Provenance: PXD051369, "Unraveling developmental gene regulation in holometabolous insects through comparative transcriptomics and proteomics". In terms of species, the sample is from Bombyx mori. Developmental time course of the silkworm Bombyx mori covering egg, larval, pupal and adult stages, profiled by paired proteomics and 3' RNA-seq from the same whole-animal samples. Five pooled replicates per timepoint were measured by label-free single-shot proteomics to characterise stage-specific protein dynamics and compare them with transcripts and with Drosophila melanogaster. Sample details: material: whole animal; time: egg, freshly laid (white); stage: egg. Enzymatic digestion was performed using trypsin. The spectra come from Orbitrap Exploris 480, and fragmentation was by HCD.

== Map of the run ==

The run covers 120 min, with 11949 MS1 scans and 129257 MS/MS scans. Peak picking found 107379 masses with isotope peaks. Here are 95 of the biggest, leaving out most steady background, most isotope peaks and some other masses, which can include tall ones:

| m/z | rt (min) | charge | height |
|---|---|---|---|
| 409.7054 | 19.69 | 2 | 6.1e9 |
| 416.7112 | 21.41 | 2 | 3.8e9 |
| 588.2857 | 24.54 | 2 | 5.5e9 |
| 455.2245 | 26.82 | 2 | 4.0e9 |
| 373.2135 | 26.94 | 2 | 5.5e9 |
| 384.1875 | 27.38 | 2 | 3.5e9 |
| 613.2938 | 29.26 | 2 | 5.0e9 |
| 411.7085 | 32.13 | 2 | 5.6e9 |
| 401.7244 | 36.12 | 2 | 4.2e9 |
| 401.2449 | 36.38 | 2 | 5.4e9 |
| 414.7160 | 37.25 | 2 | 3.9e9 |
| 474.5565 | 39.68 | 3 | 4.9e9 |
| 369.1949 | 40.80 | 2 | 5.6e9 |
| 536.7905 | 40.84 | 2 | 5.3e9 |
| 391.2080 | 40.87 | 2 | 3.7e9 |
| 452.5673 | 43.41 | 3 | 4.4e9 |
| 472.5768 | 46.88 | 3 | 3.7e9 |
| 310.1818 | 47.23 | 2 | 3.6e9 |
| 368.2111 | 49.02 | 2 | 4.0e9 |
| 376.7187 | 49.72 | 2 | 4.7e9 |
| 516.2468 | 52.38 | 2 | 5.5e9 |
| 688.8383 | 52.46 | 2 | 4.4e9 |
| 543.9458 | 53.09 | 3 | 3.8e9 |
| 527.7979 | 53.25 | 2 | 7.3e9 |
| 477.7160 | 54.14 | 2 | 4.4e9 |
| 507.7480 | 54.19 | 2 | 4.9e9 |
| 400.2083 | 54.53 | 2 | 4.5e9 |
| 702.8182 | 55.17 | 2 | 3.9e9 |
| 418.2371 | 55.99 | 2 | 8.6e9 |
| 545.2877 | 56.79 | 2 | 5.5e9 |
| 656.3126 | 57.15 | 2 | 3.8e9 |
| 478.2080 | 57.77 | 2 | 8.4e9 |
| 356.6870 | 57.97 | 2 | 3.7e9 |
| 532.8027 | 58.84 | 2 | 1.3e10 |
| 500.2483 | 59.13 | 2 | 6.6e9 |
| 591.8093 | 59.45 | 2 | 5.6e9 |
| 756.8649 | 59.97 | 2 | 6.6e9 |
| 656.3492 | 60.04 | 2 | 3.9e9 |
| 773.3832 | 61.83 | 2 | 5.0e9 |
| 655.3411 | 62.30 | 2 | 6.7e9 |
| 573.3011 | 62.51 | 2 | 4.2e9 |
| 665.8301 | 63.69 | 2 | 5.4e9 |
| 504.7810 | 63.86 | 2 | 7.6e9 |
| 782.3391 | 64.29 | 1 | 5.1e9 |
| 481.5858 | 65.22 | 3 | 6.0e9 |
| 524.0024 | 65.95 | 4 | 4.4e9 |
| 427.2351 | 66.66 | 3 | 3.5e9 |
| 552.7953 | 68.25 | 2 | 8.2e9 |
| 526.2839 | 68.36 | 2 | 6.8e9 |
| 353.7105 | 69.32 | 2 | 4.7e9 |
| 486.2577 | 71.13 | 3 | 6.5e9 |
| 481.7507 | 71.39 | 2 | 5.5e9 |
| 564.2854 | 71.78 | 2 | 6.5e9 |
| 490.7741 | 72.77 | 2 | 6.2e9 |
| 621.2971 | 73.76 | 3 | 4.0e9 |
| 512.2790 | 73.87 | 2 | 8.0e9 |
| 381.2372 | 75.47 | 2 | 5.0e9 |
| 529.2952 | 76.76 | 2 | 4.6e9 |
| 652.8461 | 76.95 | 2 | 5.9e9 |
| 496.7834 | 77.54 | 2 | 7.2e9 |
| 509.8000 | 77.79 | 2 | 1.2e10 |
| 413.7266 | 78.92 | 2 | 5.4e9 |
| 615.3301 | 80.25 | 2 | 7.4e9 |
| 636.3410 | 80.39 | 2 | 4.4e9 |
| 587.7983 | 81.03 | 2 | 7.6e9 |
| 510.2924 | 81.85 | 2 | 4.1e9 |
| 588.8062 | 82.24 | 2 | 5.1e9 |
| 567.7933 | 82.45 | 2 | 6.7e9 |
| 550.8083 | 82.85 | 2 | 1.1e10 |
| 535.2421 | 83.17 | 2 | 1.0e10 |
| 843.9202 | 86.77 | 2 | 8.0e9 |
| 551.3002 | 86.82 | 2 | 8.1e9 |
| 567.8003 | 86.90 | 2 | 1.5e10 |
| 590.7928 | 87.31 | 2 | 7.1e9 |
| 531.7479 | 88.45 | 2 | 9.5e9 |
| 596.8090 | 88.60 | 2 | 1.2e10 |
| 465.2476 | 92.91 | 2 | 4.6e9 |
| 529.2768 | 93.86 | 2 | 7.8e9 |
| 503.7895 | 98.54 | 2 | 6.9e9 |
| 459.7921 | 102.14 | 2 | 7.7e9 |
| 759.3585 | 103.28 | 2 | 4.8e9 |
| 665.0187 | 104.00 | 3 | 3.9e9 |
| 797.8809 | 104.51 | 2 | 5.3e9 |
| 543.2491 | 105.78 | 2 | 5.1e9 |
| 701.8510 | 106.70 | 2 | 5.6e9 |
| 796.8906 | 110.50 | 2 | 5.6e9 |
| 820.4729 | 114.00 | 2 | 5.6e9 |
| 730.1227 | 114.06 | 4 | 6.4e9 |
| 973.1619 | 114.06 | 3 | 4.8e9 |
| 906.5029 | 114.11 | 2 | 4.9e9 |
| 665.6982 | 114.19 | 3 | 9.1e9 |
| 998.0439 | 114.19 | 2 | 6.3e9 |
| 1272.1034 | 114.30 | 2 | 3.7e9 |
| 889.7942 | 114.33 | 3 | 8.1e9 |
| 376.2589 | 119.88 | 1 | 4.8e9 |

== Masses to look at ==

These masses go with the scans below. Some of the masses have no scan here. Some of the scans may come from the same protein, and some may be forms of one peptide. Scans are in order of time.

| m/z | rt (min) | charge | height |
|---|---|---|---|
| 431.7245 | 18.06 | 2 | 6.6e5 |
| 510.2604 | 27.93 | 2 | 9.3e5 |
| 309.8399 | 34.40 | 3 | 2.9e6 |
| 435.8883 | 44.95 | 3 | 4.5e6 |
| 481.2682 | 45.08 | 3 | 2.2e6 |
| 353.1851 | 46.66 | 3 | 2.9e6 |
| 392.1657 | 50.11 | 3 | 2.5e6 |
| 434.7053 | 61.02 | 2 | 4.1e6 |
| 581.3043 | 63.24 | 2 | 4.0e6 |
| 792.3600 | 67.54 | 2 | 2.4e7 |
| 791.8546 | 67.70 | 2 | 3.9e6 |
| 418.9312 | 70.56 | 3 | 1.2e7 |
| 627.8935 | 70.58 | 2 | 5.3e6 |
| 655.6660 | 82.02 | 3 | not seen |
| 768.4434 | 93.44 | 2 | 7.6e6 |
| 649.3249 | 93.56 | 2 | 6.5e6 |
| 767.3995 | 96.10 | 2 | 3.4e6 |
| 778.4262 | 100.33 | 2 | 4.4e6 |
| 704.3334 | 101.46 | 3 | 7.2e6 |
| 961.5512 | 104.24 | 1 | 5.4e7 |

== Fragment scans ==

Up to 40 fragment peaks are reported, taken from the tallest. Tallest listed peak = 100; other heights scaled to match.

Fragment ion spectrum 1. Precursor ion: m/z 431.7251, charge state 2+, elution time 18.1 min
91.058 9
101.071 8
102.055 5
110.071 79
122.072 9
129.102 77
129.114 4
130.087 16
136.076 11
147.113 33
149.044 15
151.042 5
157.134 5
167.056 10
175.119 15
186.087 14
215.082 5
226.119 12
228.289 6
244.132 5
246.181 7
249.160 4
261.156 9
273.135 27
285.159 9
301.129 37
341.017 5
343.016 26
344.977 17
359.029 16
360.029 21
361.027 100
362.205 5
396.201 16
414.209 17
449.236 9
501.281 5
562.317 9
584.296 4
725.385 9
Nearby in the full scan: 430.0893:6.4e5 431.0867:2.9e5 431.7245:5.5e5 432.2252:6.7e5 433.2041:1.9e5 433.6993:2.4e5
Candidate peptides:
1) HYISTNK (prob. 99%)
Ion assignments:
  110.071 Imm-H
  129.102 y1-H2O+
  301.129 b2+
  147.113 y1+
  273.135 a2+
  414.209 b3+
  396.201 b3-H2O+
  130.087 y1-NH3+
  136.076 Imm-Y
  562.317 y5+
  261.156 y2+
  449.236 y4+
  725.385 y6+
  244.132 y2-NH3+
  362.205 y3+

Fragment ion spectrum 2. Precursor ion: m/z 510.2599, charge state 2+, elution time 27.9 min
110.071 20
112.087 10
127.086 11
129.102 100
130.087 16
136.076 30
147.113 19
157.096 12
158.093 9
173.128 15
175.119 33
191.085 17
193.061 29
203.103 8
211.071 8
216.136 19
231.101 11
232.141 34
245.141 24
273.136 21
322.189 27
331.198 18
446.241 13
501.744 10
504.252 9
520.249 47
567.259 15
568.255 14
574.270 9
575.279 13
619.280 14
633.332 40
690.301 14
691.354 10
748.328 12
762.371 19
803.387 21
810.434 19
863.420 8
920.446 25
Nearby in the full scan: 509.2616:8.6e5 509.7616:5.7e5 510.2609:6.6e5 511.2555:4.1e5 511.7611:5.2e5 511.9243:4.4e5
Candidate peptides:
1) VGTEISNSGR (prob. 99%)
Ion assignments:
  129.102 a2+
  520.249 y5+
  633.332 y6+
  232.141 y2+
  175.119 y1+
  920.446 y9+
  762.371 y7+
  157.096 b2+
  112.087 Imm-R-NH3
  501.744 parent-NH3++
  158.093 y1-NH3+
  863.420 y8+

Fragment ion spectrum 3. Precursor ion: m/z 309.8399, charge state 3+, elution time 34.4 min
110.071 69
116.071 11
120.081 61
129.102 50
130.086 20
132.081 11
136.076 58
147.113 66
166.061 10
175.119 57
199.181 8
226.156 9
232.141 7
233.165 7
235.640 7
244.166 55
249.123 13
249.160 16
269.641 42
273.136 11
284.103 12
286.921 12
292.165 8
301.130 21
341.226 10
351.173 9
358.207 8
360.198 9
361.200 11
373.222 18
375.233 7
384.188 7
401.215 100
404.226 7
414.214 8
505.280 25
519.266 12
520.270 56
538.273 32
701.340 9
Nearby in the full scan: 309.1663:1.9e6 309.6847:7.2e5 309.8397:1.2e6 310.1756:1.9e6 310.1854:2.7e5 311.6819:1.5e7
Candidate peptides:
1) ILYHPER (prob. 98%)
Ion assignments:
  401.215 y3+
  110.071 Imm-H
  136.076 Imm-Y
  175.119 y1+
  269.641 y4++
  538.273 y4+
  301.130 int(YH)
  273.136 int(YH-CO)
  351.173 y5++
  701.340 y5+
  199.181 a2+
  414.214 int(LYH)
  384.188 y3-NH3+

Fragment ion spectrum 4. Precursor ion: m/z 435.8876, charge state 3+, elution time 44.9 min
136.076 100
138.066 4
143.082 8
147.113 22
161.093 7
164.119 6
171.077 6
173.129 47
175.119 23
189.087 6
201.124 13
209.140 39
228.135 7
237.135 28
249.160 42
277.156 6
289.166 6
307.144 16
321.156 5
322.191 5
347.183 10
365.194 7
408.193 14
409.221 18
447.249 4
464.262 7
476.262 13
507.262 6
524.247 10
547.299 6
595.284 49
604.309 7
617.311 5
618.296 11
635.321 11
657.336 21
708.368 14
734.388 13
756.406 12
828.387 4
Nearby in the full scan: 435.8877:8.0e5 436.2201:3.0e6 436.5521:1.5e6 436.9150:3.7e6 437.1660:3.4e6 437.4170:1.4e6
Candidate peptides:
1) KEEINSEGPFR (prob. 90%)
Ion assignments:
  175.119 y1+
  476.262 y4+
  322.191 y2+

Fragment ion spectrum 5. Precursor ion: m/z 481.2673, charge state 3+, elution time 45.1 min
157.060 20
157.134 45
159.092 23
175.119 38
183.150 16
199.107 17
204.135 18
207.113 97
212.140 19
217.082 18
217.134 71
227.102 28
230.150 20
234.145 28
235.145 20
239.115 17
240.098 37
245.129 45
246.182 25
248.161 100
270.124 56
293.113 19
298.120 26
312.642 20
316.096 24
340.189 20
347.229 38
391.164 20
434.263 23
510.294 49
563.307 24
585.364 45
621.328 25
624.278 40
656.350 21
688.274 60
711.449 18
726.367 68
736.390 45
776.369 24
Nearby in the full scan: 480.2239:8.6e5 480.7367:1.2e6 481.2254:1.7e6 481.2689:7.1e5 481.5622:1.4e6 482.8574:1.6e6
Candidate peptides:
1) LQDETAAKPIEVK (prob. 60%)
Ion assignments:
  585.364 y5+
  246.182 y2+
  656.350 y12-NH3++
Probably co-isolated: AYYESLSK, 2+, precursor 480.74. Ions: y2+ 234.145, y3+ 347.229, y4+ 434.263, y5+ 563.307, y6+ 726.367

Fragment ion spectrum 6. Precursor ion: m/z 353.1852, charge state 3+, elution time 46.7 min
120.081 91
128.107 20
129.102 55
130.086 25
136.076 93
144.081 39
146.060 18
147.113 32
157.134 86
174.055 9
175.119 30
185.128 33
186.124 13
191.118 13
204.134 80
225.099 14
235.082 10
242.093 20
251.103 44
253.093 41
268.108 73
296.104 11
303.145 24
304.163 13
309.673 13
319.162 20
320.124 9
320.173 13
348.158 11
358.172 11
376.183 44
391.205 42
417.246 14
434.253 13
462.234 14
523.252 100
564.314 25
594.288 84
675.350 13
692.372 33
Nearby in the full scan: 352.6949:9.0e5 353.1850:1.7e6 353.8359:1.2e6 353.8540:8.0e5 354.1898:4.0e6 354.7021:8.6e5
Candidate peptides:
1) IDHQFLER (prob. 99%)
Ion assignments:
  120.081 Imm-F
  692.372 y5+
  175.119 y1+
  564.314 y4+
  417.246 y3+
  304.163 y2+
  675.350 y5-NH3+

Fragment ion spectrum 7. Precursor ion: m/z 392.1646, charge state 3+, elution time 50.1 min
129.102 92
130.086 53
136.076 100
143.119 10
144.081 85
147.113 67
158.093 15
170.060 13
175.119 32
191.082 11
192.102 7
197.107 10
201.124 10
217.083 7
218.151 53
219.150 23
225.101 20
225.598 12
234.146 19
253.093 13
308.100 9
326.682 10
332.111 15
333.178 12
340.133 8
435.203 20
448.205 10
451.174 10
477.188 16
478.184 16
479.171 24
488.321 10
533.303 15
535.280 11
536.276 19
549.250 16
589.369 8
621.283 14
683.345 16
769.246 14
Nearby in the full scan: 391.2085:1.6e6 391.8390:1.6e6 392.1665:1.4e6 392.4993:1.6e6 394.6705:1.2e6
Candidate peptides: no reliable match

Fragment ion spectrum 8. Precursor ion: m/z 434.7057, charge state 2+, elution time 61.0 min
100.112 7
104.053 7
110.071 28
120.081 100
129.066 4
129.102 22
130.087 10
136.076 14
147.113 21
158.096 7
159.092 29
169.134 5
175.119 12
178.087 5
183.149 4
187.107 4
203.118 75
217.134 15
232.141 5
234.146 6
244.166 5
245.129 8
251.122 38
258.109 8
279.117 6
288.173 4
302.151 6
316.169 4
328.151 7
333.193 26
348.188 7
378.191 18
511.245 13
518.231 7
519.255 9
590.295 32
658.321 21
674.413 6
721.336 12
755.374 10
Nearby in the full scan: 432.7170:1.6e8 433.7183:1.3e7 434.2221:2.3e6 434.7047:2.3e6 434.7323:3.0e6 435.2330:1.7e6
Candidate peptides:
1) FMAGEWK (prob. 90%)
Ion assignments:
  120.081 Imm-F
  251.122 a2+
  590.295 y5+
  159.092 Imm-W
  333.193 y2+
  129.102 y1-H2O+
  147.113 y1+
  721.336 y6+
  130.087 y1-NH3+
  519.255 y4+
  258.109 int(AGE)
  104.053 Imm-M
  279.117 b2+
  316.169 y2-NH3+
  129.066 int(AG)

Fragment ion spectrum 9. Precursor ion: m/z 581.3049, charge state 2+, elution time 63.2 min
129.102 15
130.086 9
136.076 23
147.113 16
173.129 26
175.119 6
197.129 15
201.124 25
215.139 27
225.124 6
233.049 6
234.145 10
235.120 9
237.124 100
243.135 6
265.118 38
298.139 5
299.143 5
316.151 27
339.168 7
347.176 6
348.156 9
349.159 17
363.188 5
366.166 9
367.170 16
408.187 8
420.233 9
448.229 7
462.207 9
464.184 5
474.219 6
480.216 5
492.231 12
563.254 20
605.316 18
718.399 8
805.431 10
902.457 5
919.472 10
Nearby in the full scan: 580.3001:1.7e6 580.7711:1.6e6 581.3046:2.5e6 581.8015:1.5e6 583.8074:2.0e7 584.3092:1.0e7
Candidate peptides:
1) ELNSLIEESK (prob. 99%)
Ion assignments:
  215.139 a2+
  605.316 y5+
  147.113 y1+
  129.102 y1-H2O+
  492.231 y4+
  234.145 y2+
  805.431 y7+
  919.472 y8+
  130.086 y1-NH3+
  718.399 y6+
  339.168 b3-H2O+
  225.124 b2-H2O+
  474.219 y4-H2O+
  243.135 b2+
  363.188 y3+

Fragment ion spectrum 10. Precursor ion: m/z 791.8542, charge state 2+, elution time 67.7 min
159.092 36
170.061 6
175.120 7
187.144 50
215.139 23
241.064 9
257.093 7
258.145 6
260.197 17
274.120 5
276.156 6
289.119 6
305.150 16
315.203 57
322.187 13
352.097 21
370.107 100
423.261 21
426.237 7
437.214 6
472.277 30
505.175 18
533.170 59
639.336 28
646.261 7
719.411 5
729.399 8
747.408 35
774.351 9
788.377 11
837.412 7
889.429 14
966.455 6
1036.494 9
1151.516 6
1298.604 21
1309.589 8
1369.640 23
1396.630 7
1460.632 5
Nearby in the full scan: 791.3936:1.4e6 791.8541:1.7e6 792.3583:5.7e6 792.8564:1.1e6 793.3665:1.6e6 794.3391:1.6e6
Candidate peptides:
1) WSGTDFTSNDPVEK (prob. 99%)
Ion assignments:
  159.092 Imm-W
  472.277 y4+
  889.429 y8+
  788.377 y7+
  1036.494 y9+
  1309.589 y12+
  1396.630 y13+
  258.145 y2-H2O+
  1151.516 y10+
  276.156 y2+
  274.120 b2+

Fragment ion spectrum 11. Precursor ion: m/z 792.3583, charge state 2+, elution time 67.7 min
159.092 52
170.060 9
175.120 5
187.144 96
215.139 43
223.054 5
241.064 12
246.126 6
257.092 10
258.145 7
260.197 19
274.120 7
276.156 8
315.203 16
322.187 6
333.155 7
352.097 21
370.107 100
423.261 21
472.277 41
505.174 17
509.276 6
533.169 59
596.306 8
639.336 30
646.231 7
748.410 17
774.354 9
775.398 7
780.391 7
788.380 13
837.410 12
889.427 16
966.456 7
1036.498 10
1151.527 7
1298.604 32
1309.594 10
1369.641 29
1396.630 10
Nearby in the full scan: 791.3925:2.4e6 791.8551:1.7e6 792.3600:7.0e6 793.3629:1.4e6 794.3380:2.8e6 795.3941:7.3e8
Candidate peptides:
1) WSGTDFTSNDPVEK via the M+1 peak (prob. 99%)
Ion assignments:
  159.092 Imm-W
  472.277 y4+
  889.427 y8+
  788.380 y7+
  1036.498 y9+
  1396.630 y13+
  1309.594 y12+
  276.156 y2+
  274.120 b2+
  258.145 y2-H2O+
  1151.527 y10+
  246.126 a2+

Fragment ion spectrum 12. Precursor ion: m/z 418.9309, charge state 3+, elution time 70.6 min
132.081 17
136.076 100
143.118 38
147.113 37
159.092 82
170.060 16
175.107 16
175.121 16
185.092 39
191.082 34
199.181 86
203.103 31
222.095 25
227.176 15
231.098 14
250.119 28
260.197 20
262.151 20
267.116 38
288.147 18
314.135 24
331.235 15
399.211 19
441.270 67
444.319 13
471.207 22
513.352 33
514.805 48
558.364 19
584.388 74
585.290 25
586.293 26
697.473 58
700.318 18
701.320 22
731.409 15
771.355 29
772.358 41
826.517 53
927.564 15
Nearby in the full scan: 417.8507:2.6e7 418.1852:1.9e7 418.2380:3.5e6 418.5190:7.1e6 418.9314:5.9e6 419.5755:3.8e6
Candidate peptides:
1) LITTELAIRPK (prob. 99%)
Ion assignments:
  199.181 a2+
  584.388 y5+
  697.473 y6+
  826.517 y7+
  514.805 y9++
  147.113 y1+
  513.352 y4+
  227.176 b2+
  927.564 y8+

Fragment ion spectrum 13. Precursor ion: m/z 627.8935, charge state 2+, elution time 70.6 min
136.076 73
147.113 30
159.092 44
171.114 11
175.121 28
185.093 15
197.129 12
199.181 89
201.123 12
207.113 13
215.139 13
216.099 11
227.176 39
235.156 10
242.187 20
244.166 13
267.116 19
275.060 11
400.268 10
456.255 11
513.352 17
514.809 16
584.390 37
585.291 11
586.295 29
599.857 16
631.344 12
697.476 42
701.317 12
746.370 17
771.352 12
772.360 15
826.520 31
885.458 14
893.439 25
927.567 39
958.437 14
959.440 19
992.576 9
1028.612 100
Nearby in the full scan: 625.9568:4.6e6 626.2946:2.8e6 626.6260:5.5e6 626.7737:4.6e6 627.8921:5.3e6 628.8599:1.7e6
The same neutral mass as scan 12, in a different charge state and at about the same time. Shared peaks include scan 12's b2+, y1+, y4+, y5+, y6+, y7+, y8+ and y9++.
Candidate peptides:
1) LITTELAIRPK (prob. 99%)
Ion assignments:
  1028.612 y9+
  199.181 a2+
  697.476 y6+
  227.176 b2+
  927.567 y8+
  584.390 y5+
  826.520 y7+
  147.113 y1+
  513.352 y4+
  514.809 y9++
  215.139 int(IT)
  244.166 y2+
  197.129 int(IT-H2O)
  400.268 y3+

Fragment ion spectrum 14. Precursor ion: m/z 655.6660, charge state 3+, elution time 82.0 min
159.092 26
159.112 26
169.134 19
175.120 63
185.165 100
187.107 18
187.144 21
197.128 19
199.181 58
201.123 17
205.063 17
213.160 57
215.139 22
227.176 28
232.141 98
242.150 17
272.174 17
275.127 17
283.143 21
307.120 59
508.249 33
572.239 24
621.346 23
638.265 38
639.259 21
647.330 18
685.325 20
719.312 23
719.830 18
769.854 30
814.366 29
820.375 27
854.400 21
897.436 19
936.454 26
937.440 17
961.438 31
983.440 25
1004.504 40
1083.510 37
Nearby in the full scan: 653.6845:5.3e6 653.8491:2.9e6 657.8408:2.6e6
Candidate peptides:
1) IVITTGEEDEEKLFGER (prob. 90%)
Ion assignments:
  185.165 a2+
  175.120 y1+
  213.160 b2+
  508.249 y4+
  769.854 y13++
  820.375 y14++
  621.346 y5+

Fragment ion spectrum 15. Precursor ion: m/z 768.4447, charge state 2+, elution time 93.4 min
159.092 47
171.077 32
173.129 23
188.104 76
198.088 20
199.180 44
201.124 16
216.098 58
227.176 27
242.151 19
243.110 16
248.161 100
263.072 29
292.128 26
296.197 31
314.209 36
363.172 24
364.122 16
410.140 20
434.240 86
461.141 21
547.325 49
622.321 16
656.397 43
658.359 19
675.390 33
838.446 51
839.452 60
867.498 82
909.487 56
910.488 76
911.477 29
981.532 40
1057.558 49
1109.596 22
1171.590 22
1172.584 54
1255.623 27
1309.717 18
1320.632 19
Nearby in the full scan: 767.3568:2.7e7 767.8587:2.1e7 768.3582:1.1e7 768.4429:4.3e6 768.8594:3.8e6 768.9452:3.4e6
Candidate peptides:
1) LLSLQNPNPEALVK (prob. 90%)
Ion assignments:
  867.498 y8+
  199.180 a2+
  656.397 y6+
  981.532 y9+
  314.209 b3+
  296.197 b3-H2O+
  227.176 b2+
  1109.596 y10+
  1309.717 y12+
  622.321 int(PNPEAL)
Probably co-isolated: NTM[Oxidation]DFAYQLWTK, 2+, precursor 767.36. Ions: b2+ 216.098, y2+ 248.161, y3+ 434.240, y4+ 547.325, y6+ 838.446, y7+ 909.487

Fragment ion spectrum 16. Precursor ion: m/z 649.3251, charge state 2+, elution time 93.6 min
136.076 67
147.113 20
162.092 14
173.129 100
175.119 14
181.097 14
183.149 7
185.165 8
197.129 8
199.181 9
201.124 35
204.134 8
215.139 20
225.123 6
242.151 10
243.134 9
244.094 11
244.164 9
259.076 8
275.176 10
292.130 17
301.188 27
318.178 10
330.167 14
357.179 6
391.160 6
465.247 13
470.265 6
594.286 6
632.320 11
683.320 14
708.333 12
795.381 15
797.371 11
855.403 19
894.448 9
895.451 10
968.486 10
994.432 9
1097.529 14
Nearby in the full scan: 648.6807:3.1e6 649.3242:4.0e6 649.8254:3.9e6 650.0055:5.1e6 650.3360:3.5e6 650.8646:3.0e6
Candidate peptides:
1) SIELFNEFGNK (prob. 99%)
Ion assignments:
  173.129 a2+
  201.124 b2+
  215.139 int(IE-CO)
  147.113 y1+
  855.403 y7+
  330.167 b3+
  1097.529 y9+
  465.247 y4+
  708.333 y6+
  244.094 int(NE)
  318.178 y3+
  968.486 y8+
  243.134 int(IE)
  225.123 int(IE-H2O)
  594.286 y5+
  391.160 int(FNE)

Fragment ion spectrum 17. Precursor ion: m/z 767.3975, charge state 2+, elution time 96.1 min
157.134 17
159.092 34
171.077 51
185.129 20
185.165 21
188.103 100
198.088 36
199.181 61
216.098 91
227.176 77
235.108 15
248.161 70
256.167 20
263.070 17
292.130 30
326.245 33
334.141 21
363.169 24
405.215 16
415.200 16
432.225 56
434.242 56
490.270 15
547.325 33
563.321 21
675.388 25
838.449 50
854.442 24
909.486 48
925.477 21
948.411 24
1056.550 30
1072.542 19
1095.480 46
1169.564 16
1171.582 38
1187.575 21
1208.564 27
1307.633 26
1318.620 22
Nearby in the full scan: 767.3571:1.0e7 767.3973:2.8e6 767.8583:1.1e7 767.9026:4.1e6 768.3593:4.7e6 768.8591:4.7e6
Candidate peptides:
1) IIVIFDQDVC[Carbamidomethyl]SPK (prob. 90%)
Ion assignments:
  227.176 b2+
  199.181 a2+
  1095.480 y9+
  326.245 b3+
  1208.564 y10+
  1307.633 y11+
  948.411 y8+
Probably co-isolated: NTM[Oxidation]DFAYQLWTK, 2+, precursor 767.36. Ions: b2+ 216.098, y2+ 248.161, y3+ 434.242, y4+ 547.325, y5+ 675.388, y6+ 838.449, y7+ 909.486, y8+ 1056.550, y9+ 1171.582, y10+ 1318.620

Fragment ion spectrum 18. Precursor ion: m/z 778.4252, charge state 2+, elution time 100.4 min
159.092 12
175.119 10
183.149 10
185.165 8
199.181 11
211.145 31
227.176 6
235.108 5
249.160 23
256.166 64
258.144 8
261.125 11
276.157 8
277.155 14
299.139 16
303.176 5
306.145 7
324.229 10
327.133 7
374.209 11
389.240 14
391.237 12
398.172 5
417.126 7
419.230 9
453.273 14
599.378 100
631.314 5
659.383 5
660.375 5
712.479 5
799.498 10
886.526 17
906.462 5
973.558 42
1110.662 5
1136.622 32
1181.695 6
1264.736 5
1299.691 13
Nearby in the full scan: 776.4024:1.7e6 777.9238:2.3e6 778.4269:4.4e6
Candidate peptides:
1) AALYYSSSIPLLEK via the M+1 peak (prob. 99%)
Ion assignments:
  599.378 y5+
  256.166 b3+
  973.558 y9+
  1136.622 y10+
  211.145 int(IP)
  249.160 int(LY-CO)
  886.526 y8+
  299.139 int(YY-CO)
  453.273 int(PLLE)
  389.240 y3+
  277.155 int(LY)
  1299.691 y11+
  391.237 a4+
  199.181 int(LL-CO)
  324.229 int(IPL)
  183.149 int(IP-CO)
  799.498 y7+
  419.230 b4+
  276.157 y2+
  258.144 y2-H2O+
  327.133 int(YY)
  227.176 int(LL)

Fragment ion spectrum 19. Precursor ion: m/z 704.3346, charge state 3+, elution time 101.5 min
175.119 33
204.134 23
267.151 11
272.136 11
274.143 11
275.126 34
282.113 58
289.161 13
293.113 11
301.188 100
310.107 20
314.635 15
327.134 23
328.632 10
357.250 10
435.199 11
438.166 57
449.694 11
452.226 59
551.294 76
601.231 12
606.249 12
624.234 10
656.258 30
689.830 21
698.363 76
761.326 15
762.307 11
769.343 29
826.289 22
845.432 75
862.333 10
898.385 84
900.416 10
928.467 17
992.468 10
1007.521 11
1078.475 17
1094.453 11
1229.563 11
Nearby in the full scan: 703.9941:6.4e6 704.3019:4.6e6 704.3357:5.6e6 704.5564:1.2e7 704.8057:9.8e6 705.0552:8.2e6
Candidate peptides: not identified

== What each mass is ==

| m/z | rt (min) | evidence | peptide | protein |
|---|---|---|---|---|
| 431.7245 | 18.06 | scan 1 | HYISTNK | E3 SUMO-protein ligase RanBP2 (A0A8R2M252) |
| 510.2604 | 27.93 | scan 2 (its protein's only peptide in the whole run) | VGTEISNSGR | EGF-like domain-containing protein (A0A8R2GBP3) (rests on one peptide) |
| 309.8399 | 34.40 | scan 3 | ILYHPER | E3 SUMO-protein ligase RanBP2 (A0A8R2M252) |
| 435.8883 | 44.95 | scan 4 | KEEINSEGPFR | E3 SUMO-protein ligase RanBP2 (A0A8R2M252) |
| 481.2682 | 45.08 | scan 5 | LQDETAAKPIEVK (uncertain) | E3 SUMO-protein ligase RanBP2 (A0A8R2M252), if the peptide is right |
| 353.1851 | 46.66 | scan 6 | IDHQFLER | E3 SUMO-protein ligase RanBP2 (A0A8R2M252) |
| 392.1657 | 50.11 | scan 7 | unlabelled | - |
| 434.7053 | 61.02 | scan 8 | FMAGEWK | E3 SUMO-protein ligase RanBP2 (A0A8R2M252) |
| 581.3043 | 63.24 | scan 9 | ELNSLIEESK | E3 SUMO-protein ligase RanBP2 (A0A8R2M252) |
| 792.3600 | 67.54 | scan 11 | WSGTDFTSNDPVEK via the M+1 peak | E3 SUMO-protein ligase RanBP2 (A0A8R2M252) |
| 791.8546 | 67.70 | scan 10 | WSGTDFTSNDPVEK | E3 SUMO-protein ligase RanBP2 (A0A8R2M252) |
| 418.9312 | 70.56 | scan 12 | LITTELAIRPK | E3 SUMO-protein ligase RanBP2 (A0A8R2M252) |
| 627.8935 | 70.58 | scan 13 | LITTELAIRPK | E3 SUMO-protein ligase RanBP2 (A0A8R2M252) |
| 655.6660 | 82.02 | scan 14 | IVITTGEEDEEKLFGER | E3 SUMO-protein ligase RanBP2 (A0A8R2M252) |
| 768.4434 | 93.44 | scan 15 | LLSLQNPNPEALVK | E3 SUMO-protein ligase RanBP2 (A0A8R2M252) |
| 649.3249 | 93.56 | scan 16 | SIELFNEFGNK | E3 SUMO-protein ligase RanBP2 (A0A8R2M252) |
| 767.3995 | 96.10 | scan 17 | IIVIFDQDVC[Carbamidomethyl]SPK | E3 SUMO-protein ligase RanBP2 (A0A8R2M252) |
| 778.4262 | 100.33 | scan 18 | AALYYSSSIPLLEK via the M+1 peak | E3 SUMO-protein ligase RanBP2 (A0A8R2M252) |
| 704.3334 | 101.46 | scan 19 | unlabelled | - |
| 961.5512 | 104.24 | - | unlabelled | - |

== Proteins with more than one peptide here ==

- Scans 1, 3, 4, 6, 8, 9, 10, 11, 12, 13, 14, 15, 16, 17 and 18: 13 peptides of E3 SUMO-protein ligase RanBP2 (A0A8R2M252). These scans cover residues 139-163, 174-180, 603-616, 642-651, 821-828, 1978-1984, 2420-2430, 2508-2524, 2546-2552, 2613-2623, 2785-2797 and 2830-2843 of its 2878 residues. Scan 5 may belong here too.